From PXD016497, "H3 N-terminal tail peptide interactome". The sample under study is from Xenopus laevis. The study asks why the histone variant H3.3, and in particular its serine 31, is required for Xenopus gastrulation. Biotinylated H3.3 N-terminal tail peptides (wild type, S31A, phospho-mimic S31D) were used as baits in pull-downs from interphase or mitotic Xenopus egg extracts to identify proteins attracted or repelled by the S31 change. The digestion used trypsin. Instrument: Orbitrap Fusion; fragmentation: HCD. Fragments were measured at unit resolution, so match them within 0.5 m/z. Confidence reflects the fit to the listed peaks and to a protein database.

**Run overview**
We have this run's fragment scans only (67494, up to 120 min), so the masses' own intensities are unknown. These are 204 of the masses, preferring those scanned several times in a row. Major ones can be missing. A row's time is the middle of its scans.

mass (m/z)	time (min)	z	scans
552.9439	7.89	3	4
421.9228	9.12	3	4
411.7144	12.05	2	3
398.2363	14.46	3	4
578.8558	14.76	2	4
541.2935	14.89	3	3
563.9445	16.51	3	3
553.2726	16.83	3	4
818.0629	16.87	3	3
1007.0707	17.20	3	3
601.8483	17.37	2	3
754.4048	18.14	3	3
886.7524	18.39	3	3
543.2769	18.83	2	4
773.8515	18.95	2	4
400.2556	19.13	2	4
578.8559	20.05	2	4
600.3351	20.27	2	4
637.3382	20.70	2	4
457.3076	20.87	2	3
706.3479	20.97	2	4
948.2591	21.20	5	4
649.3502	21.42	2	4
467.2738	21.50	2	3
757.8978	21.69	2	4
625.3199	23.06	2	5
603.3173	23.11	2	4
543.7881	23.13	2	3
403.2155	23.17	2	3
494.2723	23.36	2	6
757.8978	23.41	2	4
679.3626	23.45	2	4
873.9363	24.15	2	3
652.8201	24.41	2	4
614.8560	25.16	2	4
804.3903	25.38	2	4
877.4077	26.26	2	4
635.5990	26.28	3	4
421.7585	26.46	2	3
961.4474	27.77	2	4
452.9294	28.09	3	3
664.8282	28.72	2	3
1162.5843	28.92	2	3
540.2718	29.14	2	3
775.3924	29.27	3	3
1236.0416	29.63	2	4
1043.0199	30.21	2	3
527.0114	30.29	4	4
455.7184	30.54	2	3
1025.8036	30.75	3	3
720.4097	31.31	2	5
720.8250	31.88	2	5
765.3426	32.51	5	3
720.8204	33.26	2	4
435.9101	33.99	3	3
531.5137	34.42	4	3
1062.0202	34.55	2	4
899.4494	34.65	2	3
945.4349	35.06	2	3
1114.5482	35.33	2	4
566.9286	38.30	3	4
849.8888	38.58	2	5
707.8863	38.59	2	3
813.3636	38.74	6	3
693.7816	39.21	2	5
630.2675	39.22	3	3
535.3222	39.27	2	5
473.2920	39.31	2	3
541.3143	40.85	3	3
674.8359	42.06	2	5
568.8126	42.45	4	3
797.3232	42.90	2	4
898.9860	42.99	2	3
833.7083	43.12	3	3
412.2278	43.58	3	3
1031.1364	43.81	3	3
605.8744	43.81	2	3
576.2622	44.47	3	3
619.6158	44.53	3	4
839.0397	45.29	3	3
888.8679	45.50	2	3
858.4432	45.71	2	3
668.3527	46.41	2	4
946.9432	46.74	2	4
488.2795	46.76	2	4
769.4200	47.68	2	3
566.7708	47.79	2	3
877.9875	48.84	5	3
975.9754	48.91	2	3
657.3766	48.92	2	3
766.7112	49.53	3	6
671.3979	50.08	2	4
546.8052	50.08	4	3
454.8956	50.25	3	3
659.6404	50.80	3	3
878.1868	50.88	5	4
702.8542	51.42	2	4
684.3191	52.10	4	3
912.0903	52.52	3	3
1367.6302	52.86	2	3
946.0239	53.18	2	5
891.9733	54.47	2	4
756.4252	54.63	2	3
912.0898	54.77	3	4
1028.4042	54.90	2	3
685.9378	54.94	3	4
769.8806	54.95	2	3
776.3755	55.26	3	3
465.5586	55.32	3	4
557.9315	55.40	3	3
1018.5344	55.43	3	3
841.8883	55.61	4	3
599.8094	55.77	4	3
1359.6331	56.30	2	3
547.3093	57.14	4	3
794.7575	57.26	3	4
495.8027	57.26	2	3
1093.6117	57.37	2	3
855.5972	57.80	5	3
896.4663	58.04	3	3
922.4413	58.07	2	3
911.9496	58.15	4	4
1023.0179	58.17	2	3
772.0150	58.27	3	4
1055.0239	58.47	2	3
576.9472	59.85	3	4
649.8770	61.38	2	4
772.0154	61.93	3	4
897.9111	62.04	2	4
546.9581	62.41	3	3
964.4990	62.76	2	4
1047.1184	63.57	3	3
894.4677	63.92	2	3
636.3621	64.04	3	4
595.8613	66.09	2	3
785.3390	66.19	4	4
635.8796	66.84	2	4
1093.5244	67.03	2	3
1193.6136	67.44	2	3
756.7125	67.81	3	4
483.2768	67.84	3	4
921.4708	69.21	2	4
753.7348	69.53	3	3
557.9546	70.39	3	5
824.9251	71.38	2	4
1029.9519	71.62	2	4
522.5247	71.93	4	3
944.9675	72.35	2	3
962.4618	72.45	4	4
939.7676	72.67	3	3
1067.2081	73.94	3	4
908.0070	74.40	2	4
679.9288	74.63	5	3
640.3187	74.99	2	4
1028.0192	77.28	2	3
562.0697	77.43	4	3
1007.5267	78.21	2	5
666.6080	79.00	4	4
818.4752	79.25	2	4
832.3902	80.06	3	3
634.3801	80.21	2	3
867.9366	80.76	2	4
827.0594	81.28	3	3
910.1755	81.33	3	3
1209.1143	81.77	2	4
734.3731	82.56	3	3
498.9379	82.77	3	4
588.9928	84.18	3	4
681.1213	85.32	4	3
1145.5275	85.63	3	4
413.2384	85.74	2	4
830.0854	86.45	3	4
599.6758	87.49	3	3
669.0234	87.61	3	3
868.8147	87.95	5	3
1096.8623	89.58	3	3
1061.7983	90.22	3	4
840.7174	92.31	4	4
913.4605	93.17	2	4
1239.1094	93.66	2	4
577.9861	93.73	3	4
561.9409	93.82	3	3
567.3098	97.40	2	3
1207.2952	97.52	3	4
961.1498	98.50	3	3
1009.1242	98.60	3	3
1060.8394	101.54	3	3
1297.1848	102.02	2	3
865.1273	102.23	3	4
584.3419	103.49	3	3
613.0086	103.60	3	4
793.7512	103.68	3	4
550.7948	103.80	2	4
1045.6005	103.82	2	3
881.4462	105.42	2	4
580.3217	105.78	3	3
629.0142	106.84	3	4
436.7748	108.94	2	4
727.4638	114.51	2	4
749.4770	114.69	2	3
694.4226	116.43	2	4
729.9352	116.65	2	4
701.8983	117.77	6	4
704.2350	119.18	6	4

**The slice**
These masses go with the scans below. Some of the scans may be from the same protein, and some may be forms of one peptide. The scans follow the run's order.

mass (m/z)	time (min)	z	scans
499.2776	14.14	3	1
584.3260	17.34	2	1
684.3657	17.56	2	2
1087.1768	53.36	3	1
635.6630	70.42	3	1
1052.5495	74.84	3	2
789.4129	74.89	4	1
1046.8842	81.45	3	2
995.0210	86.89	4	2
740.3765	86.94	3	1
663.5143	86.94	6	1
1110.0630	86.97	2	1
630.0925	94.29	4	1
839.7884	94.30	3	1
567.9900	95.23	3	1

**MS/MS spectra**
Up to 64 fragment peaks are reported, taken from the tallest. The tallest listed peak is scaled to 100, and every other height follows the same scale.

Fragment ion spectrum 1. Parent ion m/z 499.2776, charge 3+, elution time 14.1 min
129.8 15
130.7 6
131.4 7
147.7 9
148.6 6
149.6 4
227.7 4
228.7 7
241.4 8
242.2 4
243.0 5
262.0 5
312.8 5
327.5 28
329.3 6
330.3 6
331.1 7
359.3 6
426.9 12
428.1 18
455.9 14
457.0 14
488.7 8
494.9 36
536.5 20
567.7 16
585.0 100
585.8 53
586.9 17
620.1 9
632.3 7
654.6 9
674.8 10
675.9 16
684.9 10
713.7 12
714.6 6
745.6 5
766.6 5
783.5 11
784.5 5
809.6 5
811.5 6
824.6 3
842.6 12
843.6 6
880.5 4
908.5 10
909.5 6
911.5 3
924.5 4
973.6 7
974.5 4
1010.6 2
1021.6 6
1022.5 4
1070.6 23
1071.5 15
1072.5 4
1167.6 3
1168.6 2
Ranking:
  KEAPPMEKPEVIK [confident]
Source protein: Small ribosomal subunit protein uS19 (rps15, P20342)
Ions assigned: 1070.6 (y(9)), 675.9 (b(12) 2+ or y(12)-H2O 2+), 1071.5 (y(9) iso1), 129.8 (b(2) 2+), 842.6 (y(7)), 713.7 (y(6)), 783.5 (b(7)), 620.1 (y(11) 2+), 654.6 (b(6)), 488.7 (y(4)), 973.6 (y(8)), 359.3 (y(3)), 714.6 (y(6) iso1), 843.6 (y(7) iso1), 329.3 (b(3)), 766.6 (b(7)-NH3), 784.5 (b(7) iso1), 974.5 (y(8) iso1), 911.5 (b(8))

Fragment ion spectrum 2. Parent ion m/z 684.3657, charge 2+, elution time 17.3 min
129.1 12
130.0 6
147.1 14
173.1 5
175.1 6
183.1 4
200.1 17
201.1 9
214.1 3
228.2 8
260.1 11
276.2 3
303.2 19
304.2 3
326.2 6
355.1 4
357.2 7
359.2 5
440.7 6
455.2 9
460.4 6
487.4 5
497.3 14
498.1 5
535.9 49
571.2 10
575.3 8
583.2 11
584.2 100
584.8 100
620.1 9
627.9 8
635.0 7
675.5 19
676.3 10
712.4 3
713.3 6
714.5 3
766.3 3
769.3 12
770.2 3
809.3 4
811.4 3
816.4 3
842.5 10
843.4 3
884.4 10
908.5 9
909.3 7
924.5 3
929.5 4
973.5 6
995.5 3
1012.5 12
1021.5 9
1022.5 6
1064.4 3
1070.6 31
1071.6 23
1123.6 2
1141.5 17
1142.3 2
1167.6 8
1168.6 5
Against scan 1, the neutral mass is about 128.09 Da lighter. Shared peaks include scan 1's y(3), y(7), y(8), y(9) and y(11) 2+.
Ranking:
  EAPPMEKPEVIK [confident]
Source protein: Small ribosomal subunit protein uS19 (rps15, P20342)
Ions assigned: 584.2 (y(10) 2+), 535.9 (y(9) 2+), 1070.6 (y(9)), 1071.6 (y(9) iso1), 675.5 (parent-H2O 2+), 147.1 (y(1)), 129.1 (y(1)-H2O), 260.1 (y(2)), 842.5 (y(7)), 620.1 (y(11) 2+), 575.3 (y(10)-H2O 2+), 1167.6 (y(10)), 357.2 (y(6) 2+), 973.5 (y(8)), 173.1 (a(2)), 1168.6 (y(10) iso1), 487.4 (y(8) 2+), 359.2 (y(3)), 183.1 (b(2)-H2O), 843.4 (y(7) iso1), 766.3 (b(7)-NH3)

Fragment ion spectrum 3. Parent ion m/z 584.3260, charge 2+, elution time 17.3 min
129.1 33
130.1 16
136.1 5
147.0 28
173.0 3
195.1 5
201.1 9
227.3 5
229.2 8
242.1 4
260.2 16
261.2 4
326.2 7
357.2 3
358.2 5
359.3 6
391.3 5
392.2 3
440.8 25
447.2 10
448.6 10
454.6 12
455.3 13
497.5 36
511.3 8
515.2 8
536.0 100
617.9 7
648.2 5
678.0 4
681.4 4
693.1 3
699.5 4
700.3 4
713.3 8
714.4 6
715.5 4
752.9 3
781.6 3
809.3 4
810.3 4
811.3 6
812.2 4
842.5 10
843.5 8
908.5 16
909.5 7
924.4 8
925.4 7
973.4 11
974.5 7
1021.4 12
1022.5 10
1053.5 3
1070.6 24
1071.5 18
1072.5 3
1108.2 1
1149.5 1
Relative to scan 2, this peptide measures about 200.08 Da lighter. Recurring here: that scan's y(1), y(2), y(3), y(6) 2+, y(7), y(8), y(9) and y(9) 2+.
Ranking:
  PPMEKPEVIK [confident]
Source protein: Small ribosomal subunit protein uS19 (rps15, P20342)
Ions assigned: 536.0 (y(9) 2+), 129.1 (y(1)-H2O), 147.0 (y(1)), 1070.6 (y(9)), 1071.5 (y(9) iso1), 260.2 (y(2)), 908.5 (b(8)), 455.3 (b(4)), 454.6 (b(8) 2+), 1021.4 (b(9)), 973.4 (y(8)), 842.5 (y(7)), 511.3 (b(9) 2+), 713.3 (y(6)), 974.5 (y(8) iso1), 326.2 (b(3)), 909.5 (b(8) iso1), 359.3 (y(3)), 195.1 (b(2)), 809.3 (b(7)), 242.1 (y(2)-H2O), 357.2 (y(6) 2+), 1053.5 (y(9)-NH3)

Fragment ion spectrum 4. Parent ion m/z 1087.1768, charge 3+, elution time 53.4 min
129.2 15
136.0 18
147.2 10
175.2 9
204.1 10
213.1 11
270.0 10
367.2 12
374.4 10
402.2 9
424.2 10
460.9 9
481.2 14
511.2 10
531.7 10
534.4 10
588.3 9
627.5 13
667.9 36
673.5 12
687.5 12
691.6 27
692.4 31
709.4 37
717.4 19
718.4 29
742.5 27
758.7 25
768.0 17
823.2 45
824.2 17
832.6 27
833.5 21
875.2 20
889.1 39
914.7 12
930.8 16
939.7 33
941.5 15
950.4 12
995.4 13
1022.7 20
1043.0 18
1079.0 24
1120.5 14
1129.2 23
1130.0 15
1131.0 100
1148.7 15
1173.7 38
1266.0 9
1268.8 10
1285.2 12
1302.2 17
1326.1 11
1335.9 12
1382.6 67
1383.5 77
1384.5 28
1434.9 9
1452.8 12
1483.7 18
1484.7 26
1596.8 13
Ranking:
  IRETKEVYEGEVTELTPCETENPMGGYGK [confident]
Source protein: RuvB-like 1 (ruvbl1, Q9DE26)
Ions assigned: 1382.6 (y(13)), 823.2 (y(8)), 889.1 (b(15) 2+), 709.4 (y(7)), 667.9 (b(11) 2+), 939.7 (b(16) 2+), 742.5 (y(14) 2+), 832.6 (b(14) 2+), 717.4 (b(12) 2+), 1483.7 (y(14)), 136.0 (imm(Y)), 768.0 (b(13) 2+), 824.2 (y(8) iso1), 930.8 (b(16)-H2O 2+), 1148.7 (b(9)), 129.2 (y(1)-H2O), 481.2 (y(5)), 1596.8 (y(15)), 367.2 (y(3)), 204.1 (y(2)), 270.0 (b(2)), 424.2 (y(4)), 147.2 (y(1))

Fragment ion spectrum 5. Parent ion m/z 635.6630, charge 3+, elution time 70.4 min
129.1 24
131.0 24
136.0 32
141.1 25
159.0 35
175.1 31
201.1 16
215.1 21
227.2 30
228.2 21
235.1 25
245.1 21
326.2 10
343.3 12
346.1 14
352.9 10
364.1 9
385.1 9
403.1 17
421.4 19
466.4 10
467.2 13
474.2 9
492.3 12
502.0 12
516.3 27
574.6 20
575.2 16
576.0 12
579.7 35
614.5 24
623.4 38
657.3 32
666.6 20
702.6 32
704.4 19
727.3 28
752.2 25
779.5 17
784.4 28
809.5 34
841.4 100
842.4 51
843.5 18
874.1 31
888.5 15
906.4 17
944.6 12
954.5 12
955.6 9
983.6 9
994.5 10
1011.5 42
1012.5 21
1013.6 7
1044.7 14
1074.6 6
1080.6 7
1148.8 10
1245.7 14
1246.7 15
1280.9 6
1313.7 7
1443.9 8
Ranking:
  GTEDVASPHGIPLDLLDR [confident]
Source protein: RuvB-like 1 (ruvbl1, Q9DE26)
Ions assigned: 841.4 (y(7)), 842.4 (y(7) iso1), 1011.5 (y(9)), 623.4 (y(11) 2+), 159.0 (b(2)), 809.5 (y(15) 2+), 702.6 (y(13) 2+), 874.1 (y(16) 2+), 175.1 (y(1)), 727.3 (y(6)-NH3), 516.3 (y(4)), 141.1 (b(2)-H2O), 752.2 (y(14) 2+ or b(15) 2+), 614.5 (y(11)-H2O 2+), 131.0 (a(2)), 1012.5 (y(9) iso1), 421.4 (y(7) 2+), 403.1 (b(4) or y(3)), 575.2 (y(10) 2+), 1245.7 (y(11)), 467.2 (b(10)-H2O 2+), 502.0 (b(5) or y(14) 3+), 954.5 (y(8)), 994.5 (y(9)-NH3), 474.2 (a(5)), 385.1 (b(4)-H2O or y(3)-H2O), 955.6 (y(8) iso1)

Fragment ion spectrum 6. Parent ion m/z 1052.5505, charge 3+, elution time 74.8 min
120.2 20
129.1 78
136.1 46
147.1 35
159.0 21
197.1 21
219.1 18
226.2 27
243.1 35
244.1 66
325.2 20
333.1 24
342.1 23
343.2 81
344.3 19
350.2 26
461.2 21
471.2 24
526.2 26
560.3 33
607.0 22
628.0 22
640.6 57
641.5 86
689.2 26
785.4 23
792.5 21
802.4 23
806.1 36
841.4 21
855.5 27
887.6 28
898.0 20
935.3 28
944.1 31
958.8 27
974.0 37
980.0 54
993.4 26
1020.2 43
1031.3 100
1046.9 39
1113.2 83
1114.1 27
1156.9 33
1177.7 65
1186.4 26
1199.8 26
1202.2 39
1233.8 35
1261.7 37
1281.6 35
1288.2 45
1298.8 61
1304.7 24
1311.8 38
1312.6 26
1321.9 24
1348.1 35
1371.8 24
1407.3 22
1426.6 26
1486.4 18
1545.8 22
Ranking:
  AFNQVEIKPEM[+15.9949]IGHYLGEFSITYKPVK selected as M+1 [confident]
Source protein: Small ribosomal subunit protein uS19 (rps15, P20342)
Ions assigned: 1113.2 (y(19) 2+), 343.2 (y(3)), 129.1 (y(1)-H2O), 136.1 (imm(Y)), 806.1 (b(14) 2+), 147.1 (y(1)), 1348.1 (y(23) 2+), 1233.8 (y(21) 2+), 560.3 (b(5)), 944.1 (b(16) 2+), 887.6 (b(15) 2+), 689.2 (b(6)), 471.2 (y(4)), 333.1 (b(3)), 802.4 (b(7)), 785.4 (b(7)-NH3 or y(20) 3+), 461.2 (b(4)), 841.4 (y(14) 2+ or b(22) 3+), 120.2 (imm(F)), 325.2 (y(3)-H2O), 219.1 (b(2))

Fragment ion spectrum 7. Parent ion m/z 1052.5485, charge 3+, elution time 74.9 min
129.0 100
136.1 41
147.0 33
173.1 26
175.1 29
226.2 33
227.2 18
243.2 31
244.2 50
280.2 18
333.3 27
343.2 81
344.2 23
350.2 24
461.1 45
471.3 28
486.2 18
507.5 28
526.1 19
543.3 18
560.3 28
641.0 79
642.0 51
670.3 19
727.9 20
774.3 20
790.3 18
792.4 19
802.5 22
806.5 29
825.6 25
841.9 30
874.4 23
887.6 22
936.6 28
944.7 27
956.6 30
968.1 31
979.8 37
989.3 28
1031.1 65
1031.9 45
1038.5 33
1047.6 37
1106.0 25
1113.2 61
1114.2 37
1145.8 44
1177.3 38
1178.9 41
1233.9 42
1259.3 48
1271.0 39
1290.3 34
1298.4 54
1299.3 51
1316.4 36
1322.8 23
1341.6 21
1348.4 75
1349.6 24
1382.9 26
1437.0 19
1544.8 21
Ranking:
  AFNQVEIKPEM[+15.9949]IGHYLGEFSITYKPVK selected as M+1 [probable]
Source protein: Small ribosomal subunit protein uS19 (rps15, P20342)
Ions assigned: 129.0 (y(1)-H2O), 343.2 (y(3)), 1113.2 (y(19) 2+), 1298.4 (y(22) 2+), 461.1 (b(4)), 1233.9 (y(21) 2+), 136.1 (imm(Y)), 1177.3 (y(20) 2+), 979.8 (y(25) 3+), 147.0 (y(1)), 841.9 (y(14) 2+), 560.3 (b(5)), 471.3 (y(4)), 333.3 (b(3)), 802.5 (b(7)), 887.6 (b(15) 2+), 1544.8 (y(13)), 774.3 (a(7)), 543.3 (b(5)-NH3)

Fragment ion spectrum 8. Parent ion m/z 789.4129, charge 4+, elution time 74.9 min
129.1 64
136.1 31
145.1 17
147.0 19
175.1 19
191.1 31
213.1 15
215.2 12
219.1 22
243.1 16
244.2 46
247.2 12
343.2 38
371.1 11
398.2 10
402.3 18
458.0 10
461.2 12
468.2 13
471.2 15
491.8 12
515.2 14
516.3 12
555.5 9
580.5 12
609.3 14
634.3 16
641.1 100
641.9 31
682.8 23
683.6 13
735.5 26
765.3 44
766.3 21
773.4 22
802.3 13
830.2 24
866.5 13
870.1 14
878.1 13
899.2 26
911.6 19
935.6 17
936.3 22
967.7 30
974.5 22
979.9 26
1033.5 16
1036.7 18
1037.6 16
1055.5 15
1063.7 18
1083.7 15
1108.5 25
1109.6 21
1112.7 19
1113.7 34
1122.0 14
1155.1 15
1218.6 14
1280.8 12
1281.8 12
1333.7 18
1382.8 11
Ranking:
  AFNQVEIKPEM[+15.9949]IGHYLGEFSITYKPVK [confident]
Source protein: Small ribosomal subunit protein uS19 (rps15, P20342)
Ions assigned: 129.1 (y(1)-H2O), 343.2 (y(3)), 136.1 (imm(Y)), 191.1 (a(2)), 899.2 (y(23) 3+), 735.5 (y(6)), 219.1 (b(2)), 773.4 (y(13) 2+), 147.0 (y(1)), 1333.7 (b(23)-H2O 2+), 935.6 (y(8)), 634.3 (y(5)), 471.2 (y(4)), 870.1 (y(15) 2+), 802.3 (b(7)), 580.5 (y(15) 3+), 461.2 (b(4))

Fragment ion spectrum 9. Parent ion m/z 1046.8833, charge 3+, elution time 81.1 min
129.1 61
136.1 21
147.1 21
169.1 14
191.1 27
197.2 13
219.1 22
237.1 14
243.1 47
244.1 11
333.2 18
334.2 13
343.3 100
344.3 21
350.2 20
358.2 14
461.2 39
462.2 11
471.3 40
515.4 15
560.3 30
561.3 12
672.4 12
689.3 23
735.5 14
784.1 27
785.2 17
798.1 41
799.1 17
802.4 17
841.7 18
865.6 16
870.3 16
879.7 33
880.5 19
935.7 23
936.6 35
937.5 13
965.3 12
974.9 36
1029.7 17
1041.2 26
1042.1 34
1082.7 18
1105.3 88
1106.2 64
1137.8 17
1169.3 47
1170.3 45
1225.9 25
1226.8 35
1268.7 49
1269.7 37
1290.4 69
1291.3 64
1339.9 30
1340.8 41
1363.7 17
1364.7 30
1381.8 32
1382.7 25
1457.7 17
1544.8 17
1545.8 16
Compared with scan 8, the neutral mass is about 15.99 Da lighter. Recurring here: that scan's b(2), b(4), b(7), y(1), y(3), y(4) and y(6).
Ranking:
  AFNQVEIKPEMIGHYLGEFSITYKPVK [confident]
Source protein: Small ribosomal subunit protein uS19 (rps15, P20342)
Ions assigned: 343.3 (y(3)), 1105.3 (y(19) 2+), 1290.4 (y(22) 2+), 129.1 (y(1)-H2O), 1268.7 (y(11)), 1169.3 (y(20) 2+), 798.1 (b(14) 2+), 471.3 (y(4)), 461.2 (b(4)), 1269.7 (y(11) iso1), 879.7 (b(15) 2+), 1381.8 (y(12)), 1364.7 (y(12)-NH3), 560.3 (b(5)), 1339.9 (y(23) 2+), 191.1 (a(2)), 1041.2 (parent-H2O 3+), 1225.9 (y(21) 2+), 689.3 (b(6)), 219.1 (b(2)), 136.1 (imm(Y)), 147.1 (y(1)), 1082.7 (y(9)), 333.2 (b(3)), 841.7 (y(14) 2+), 1544.8 (y(13)), 1363.7 (y(12)-H2O), 802.4 (b(7)), 1457.7 (b(13)), 870.3 (y(15) 2+ or b(15)-H2O 2+), 1545.8 (y(13) iso1), 735.5 (y(6)), 965.3 (b(25) 3+), 561.3 (b(5) iso1), 672.4 (b(6)-NH3), 462.2 (b(4) iso1)

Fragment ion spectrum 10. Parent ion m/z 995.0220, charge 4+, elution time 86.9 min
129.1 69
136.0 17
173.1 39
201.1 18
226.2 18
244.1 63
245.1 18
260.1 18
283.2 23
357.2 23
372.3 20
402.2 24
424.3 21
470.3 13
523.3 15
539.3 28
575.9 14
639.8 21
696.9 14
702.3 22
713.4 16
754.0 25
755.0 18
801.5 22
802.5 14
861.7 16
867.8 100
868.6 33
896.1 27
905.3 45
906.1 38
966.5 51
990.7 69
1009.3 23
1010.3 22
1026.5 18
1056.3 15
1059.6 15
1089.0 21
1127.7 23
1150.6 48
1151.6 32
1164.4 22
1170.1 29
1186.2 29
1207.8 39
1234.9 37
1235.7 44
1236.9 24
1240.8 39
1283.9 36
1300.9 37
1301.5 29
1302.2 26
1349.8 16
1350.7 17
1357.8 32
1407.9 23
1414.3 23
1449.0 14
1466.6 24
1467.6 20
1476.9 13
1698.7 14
Ranking:
  KEVIQDVTLHDLDVANARPQGGQDILSMMGQLMKPK selected as M+1 [probable]
Source protein: RuvB-like 1 (ruvbl1, Q9DE26)
Ions assigned: 867.8 (b(24) 3+ or y(16) 2+), 129.1 (y(1)-H2O), 244.1 (y(2)), 1150.6 (y(10) or y(21) 2+), 905.3 (b(25) 3+), 1235.7 (y(23) 2+), 1300.9 (b(24) 2+), 1186.2 (y(22) 2+), 1170.1 (b(22)-H2O 2+ or y(32) 3+), 896.1 (b(16) 2+), 754.0 (b(13) 2+), 357.2 (b(3)), 801.5 (y(7)), 639.8 (b(11) 2+), 372.3 (y(3)), 1026.5 (b(9)), 226.2 (y(2)-H2O), 713.4 (b(6)), 1349.8 (y(25) 2+), 1059.6 (b(29) 3+), 802.5 (y(7) iso1), 575.9 (y(10) 2+), 470.3 (b(4))

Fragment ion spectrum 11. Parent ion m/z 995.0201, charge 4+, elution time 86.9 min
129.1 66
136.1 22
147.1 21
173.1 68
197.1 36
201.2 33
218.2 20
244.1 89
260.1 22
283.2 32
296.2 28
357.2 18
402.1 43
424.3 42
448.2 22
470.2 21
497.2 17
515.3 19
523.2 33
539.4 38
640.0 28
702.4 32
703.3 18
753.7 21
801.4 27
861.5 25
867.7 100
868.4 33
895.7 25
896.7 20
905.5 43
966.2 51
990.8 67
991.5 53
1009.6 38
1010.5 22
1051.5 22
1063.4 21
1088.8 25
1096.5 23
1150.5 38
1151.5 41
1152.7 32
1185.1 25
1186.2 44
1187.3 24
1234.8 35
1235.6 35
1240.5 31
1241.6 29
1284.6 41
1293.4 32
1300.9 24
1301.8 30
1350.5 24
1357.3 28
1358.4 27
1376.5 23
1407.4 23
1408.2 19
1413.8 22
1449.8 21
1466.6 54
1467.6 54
Ranking:
  KEVIQDVTLHDLDVANARPQGGQDILSMMGQLMKPK selected as M+1 [confident]
Source protein: RuvB-like 1 (ruvbl1, Q9DE26)
Ions assigned: 867.7 (b(24) 3+ or y(16) 2+), 244.1 (y(2)), 129.1 (y(1)-H2O), 1186.2 (y(22) 2+), 905.5 (b(25) 3+), 1150.5 (y(10) or y(21) 2+), 1009.6 (b(18) 2+), 1235.6 (y(23) 2+), 1293.4 (y(24) 2+), 1240.5 (y(34) 3+), 640.0 (b(11) 2+), 1357.3 (b(25) 2+), 801.4 (y(7)), 1088.8 (y(30) 3+), 1300.9 (b(24) 2+), 1407.4 (y(26) 2+), 1413.8 (b(26) 2+), 1063.4 (y(9)), 470.2 (b(4)), 147.1 (y(1)), 357.2 (b(3) or b(6) 2+)

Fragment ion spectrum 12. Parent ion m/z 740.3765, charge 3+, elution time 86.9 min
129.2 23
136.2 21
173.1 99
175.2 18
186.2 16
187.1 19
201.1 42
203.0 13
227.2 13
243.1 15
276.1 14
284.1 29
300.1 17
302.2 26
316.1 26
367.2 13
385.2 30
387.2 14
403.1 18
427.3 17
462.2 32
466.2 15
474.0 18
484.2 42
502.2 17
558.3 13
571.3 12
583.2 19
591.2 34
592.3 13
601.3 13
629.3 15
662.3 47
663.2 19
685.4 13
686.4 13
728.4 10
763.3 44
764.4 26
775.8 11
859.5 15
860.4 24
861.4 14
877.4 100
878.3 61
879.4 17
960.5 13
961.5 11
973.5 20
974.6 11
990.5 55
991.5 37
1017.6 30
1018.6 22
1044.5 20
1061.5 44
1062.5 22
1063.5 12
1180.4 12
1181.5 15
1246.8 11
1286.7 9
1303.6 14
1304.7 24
Ranking:
  TVDSVVSDLGGQALNTAESVTR [confident]
Source protein: Receptor expression-enhancing protein (XELAEV_18006221mg, A0A974I403)
Ions assigned: 877.4 (y(8)), 173.1 (a(2)), 878.3 (y(8) iso1), 990.5 (y(9)), 662.3 (y(6)), 1061.5 (y(10)), 763.3 (y(7)), 484.2 (b(5)-H2O), 201.1 (b(2)), 991.5 (y(9) iso1), 591.2 (y(5)), 462.2 (y(4)), 385.2 (b(4)-H2O), 764.4 (y(7) iso1), 316.1 (b(3)), 860.4 (y(8)-NH3), 1062.5 (y(10) iso1), 973.5 (b(10) or y(9)-NH3), 1044.5 (y(10)-NH3), 583.2 (b(6)-H2O), 663.2 (y(6) iso1), 175.2 (y(1)), 403.1 (b(4)), 502.2 (b(5)), 859.5 (y(17) 2+ or y(8)-H2O), 1303.6 (y(13)), 276.1 (y(2)), 861.4 (y(8)-NH3 iso1), 601.3 (b(6)), 592.3 (y(5) iso1)

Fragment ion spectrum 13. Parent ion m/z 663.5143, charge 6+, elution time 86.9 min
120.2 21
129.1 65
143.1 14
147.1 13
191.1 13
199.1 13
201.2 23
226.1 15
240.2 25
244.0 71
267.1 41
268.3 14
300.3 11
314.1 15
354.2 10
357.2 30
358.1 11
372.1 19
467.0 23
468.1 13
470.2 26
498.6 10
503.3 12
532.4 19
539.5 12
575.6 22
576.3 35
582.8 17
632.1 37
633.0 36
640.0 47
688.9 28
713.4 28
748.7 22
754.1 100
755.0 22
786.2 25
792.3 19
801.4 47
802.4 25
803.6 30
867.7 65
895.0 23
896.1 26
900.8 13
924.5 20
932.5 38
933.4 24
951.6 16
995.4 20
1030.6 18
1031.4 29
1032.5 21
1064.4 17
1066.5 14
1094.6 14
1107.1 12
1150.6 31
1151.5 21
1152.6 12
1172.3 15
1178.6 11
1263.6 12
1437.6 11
Ranking:
  KEVIQDVTLHDLDVANARPQGGQDILSMMGQLMKPK [confident]
Source protein: RuvB-like 1 (ruvbl1, Q9DE26)
Ions assigned: 754.1 (b(13) 2+), 244.0 (y(2)), 867.7 (b(24) 3+ or y(16) 2+), 129.1 (y(1)-H2O), 640.0 (b(11) 2+), 801.4 (y(7)), 932.5 (y(8)), 803.6 (b(14) 2+), 357.2 (b(3)), 688.9 (y(12) 2+), 713.4 (b(6)), 896.1 (b(16) 2+), 470.2 (b(4)), 802.4 (y(7) iso1), 240.2 (b(2)-H2O), 933.4 (y(8) iso1), 467.0 (y(8) 2+), 748.7 (b(20) 3+), 372.1 (y(3)), 532.4 (y(9) 2+), 582.8 (b(10) 2+), 226.1 (y(2)-H2O), 147.1 (y(1)), 1263.6 (y(11)), 503.3 (y(4)), 354.2 (y(3)-H2O)

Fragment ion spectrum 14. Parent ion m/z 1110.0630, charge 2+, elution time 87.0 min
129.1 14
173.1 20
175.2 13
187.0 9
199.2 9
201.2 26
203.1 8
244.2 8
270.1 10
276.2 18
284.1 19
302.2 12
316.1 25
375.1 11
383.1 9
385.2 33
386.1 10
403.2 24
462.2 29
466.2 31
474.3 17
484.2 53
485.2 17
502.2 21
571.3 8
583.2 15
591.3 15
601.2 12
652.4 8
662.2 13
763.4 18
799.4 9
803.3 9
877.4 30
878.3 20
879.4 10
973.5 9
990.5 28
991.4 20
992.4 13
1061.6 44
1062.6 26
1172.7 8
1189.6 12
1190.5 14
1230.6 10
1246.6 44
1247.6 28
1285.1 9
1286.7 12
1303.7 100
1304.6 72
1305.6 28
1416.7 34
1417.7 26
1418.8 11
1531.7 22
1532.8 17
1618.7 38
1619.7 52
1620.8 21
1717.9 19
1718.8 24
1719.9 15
Same neutral mass as scan 12, at another charge and at about the same time. Recurring here: that scan's y(4), y(5), y(6), y(7), y(8), y(9), y(10) and y(13).
Ranking:
  TVDSVVSDLGGQALNTAESVTR [confident]
Source protein: Receptor expression-enhancing protein (XELAEV_18006221mg, A0A974I403)
Ions assigned: 1303.7 (y(13)), 1304.6 (y(13) iso1), 484.2 (b(5)-H2O), 1061.6 (y(10)), 1246.6 (y(12)), 1618.7 (y(16)), 1416.7 (y(14)), 385.2 (b(4)-H2O), 877.4 (y(8)), 462.2 (y(4)), 1247.6 (y(12) iso1), 990.5 (y(9)), 1417.7 (y(14) iso1), 201.2 (b(2)), 1062.6 (y(10) iso1), 316.1 (b(3)), 403.2 (b(4)), 1718.8 (y(17) iso1), 1531.7 (y(15)), 502.2 (b(5)), 878.3 (y(8) iso1), 173.1 (a(2)), 991.4 (y(9) iso1), 1717.9 (y(17)), 763.4 (y(7)), 276.2 (y(2)), 485.2 (b(5)-H2O iso1), 474.3 (a(5)), 1532.8 (y(15) iso1), 583.2 (b(6)-H2O), 591.3 (y(5)), 662.2 (y(6)), 175.2 (y(1)), 1189.6 (y(11)), 1286.7 (y(13)-NH3), 601.2 (b(6)), 375.1 (y(3) or a(4)), 386.1 (b(4)-H2O iso1), 803.3 (b(8)), 973.5 (b(10)), 652.4 (y(13) 2+)

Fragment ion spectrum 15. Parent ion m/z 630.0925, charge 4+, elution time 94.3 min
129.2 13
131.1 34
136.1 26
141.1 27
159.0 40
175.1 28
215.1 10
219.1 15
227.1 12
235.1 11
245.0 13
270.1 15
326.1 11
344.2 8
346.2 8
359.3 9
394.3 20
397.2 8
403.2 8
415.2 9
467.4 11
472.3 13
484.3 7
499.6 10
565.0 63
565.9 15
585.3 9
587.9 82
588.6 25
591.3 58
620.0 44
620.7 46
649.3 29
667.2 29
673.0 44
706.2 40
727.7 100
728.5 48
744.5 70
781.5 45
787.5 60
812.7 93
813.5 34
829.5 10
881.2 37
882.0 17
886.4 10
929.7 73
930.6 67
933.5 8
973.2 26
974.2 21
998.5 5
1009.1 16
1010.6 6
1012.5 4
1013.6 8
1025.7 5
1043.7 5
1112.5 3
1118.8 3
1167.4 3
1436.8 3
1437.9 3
Against scan 5, this peptide measures about 612.37 Da heavier. The peaks in common include that scan's b(2) and y(1). Shifted by that mass, divided by the ion's charge: scan 5's y(7) 2+ to 727.7 (y(12) 2+ here), y(10) 2+ to 881.2 (y(15) 2+ here), y(11) 2+ to 929.7 (y(16) 2+ here), y(13) 2+ to 1009.1 (y(18) 2+ here).
Ranking:
  GTEDVASPHGIPLDLLDRVMIIR [confident]
Source protein: RuvB-like 1 (ruvbl1, Q9DE26)
Ions assigned: 727.7 (y(12) 2+), 812.7 (y(14) 2+), 587.9 (y(15) 3+), 929.7 (y(16) 2+), 744.5 (y(20) 3+ or b(21) 3+), 565.0 (y(9) 2+), 787.5 (y(6)), 673.0 (y(18) 3+), 620.0 (y(16) 3+), 159.0 (b(2)), 881.2 (y(15) 2+), 131.1 (a(2)), 649.3 (y(17) 3+), 175.1 (y(1)), 141.1 (b(2)-H2O), 973.2 (y(17) 2+), 394.3 (y(6) 2+), 1009.1 (y(18) 2+), 270.1 (b(3)-H2O or y(2)-H2O), 403.2 (b(4)), 933.5 (b(10)-H2O), 484.3 (b(5)-H2O), 998.5 (y(8)-NH3), 1437.9 (y(12)-NH3 iso1), 1436.8 (y(12)-NH3)

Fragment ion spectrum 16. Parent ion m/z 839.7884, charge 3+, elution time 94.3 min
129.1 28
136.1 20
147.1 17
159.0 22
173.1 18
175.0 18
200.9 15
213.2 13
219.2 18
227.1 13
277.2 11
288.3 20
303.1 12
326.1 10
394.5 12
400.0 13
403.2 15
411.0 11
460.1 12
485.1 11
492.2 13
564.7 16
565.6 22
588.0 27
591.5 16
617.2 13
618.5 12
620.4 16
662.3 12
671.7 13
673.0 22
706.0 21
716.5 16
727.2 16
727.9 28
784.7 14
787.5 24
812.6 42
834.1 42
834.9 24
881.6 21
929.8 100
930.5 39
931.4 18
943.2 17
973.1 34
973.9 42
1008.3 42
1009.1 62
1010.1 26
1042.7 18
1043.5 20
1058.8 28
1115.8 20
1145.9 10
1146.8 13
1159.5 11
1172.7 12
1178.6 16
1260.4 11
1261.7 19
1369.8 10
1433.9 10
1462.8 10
The same neutral mass as scan 15, at another charge and at about the same time. Recurring here: scan 15's y(6), y(6) 2+, y(14) 2+, y(15) 3+, y(16) 2+, y(16) 3+, y(17) 2+ and y(18) 3+.
Ranking:
  GTEDVASPHGIPLDLLDRVMIIR [confident]
Source protein: RuvB-like 1 (ruvbl1, Q9DE26)
Ions assigned: 929.8 (y(16) 2+), 812.6 (y(14) 2+), 834.1 (parent-H2O 3+), 1008.3 (y(18) 2+), 973.1 (y(17) 2+), 588.0 (y(15) 3+), 787.5 (y(6)), 159.0 (b(2)), 673.0 (y(18) 3+), 706.0 (y(19) 3+), 288.3 (y(2)), 1115.8 (y(20) 2+ or b(21) 2+), 175.0 (y(1)), 620.4 (y(16) 3+), 403.2 (b(4)), 394.5 (y(6) 2+)

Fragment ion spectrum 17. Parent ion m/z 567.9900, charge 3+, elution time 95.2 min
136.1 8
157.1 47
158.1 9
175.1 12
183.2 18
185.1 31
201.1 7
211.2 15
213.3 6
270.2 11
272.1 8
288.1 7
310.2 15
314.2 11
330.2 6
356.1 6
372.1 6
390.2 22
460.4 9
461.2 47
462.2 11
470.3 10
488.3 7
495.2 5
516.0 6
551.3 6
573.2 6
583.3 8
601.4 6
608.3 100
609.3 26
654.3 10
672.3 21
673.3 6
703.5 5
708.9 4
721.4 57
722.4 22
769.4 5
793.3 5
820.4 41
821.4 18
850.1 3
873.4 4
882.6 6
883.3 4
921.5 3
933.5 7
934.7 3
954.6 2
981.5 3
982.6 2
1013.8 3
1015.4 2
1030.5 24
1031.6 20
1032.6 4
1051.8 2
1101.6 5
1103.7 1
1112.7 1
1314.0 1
Ranking:
  ALESSLAPIVIFATNR [confident]
Source protein: RuvB-like 1 (ruvbl1, Q9DE26)
Ions assigned: 608.3 (y(5)), 721.4 (y(6)), 461.2 (y(4)), 157.1 (a(2) or y(1)-H2O), 820.4 (y(7)), 185.1 (b(2)), 609.3 (y(5) iso1), 1030.5 (y(9)), 390.2 (y(3)), 722.4 (y(6) iso1), 672.3 (b(7)), 1031.6 (y(9) iso1), 821.4 (y(7) iso1), 175.1 (y(1)), 314.2 (b(3)), 462.2 (y(4) iso1), 654.3 (b(7)-H2O), 470.3 (b(5)-H2O), 272.1 (y(2)-NH3), 583.3 (b(6)-H2O), 933.5 (y(8)), 488.3 (b(5)), 551.3 (y(10) 2+), 673.3 (b(7) iso1), 601.4 (b(6)), 516.0 (y(9) 2+), 882.6 (b(9)), 372.1 (y(3)-H2O), 769.4 (b(8)), 1101.6 (y(10)), 981.5 (b(10)), 934.7 (y(8) iso1), 982.6 (b(10) iso1)

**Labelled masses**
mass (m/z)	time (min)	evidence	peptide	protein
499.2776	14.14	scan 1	KEAPPMEKPEVIK	rps15
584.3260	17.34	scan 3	PPMEKPEVIK	rps15
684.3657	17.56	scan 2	EAPPMEKPEVIK	rps15
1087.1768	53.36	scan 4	IRETKEVYEGEVTELTPCETENPMGGYGK	ruvbl1
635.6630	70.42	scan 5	GTEDVASPHGIPLDLLDR	ruvbl1
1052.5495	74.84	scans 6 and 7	AFNQVEIKPEM[+15.9949]IGHYLGEFSITYKPVK selected as M+1	rps15
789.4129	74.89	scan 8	AFNQVEIKPEM[+15.9949]IGHYLGEFSITYKPVK	rps15
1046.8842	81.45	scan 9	AFNQVEIKPEMIGHYLGEFSITYKPVK	rps15
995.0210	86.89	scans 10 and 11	KEVIQDVTLHDLDVANARPQGGQDILSMMGQLMKPK selected as M+1	ruvbl1
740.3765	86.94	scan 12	TVDSVVSDLGGQALNTAESVTR	Receptor expression-enhancing protein (A0A974I403)
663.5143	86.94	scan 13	KEVIQDVTLHDLDVANARPQGGQDILSMMGQLMKPK	ruvbl1
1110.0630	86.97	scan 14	TVDSVVSDLGGQALNTAESVTR	Receptor expression-enhancing protein (A0A974I403)
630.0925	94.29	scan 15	GTEDVASPHGIPLDLLDRVMIIR	ruvbl1
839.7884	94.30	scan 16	GTEDVASPHGIPLDLLDRVMIIR	ruvbl1
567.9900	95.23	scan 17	ALESSLAPIVIFATNR	ruvbl1

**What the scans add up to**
- Scans 1, 2, 3, 6, 7, 8 and 9: 4 peptides of Small ribosomal subunit protein uS19 (rps15, P20342). These scans cover residues 65-77 and 101-127 of its 145 residues.
- Scans 4, 5, 10, 11, 13, 15, 16 and 17: 5 peptides of RuvB-like 1 (ruvbl1, Q9DE26). These scans cover residues 124-152, 232-267, 318-333 and 340-362 of its 456 residues.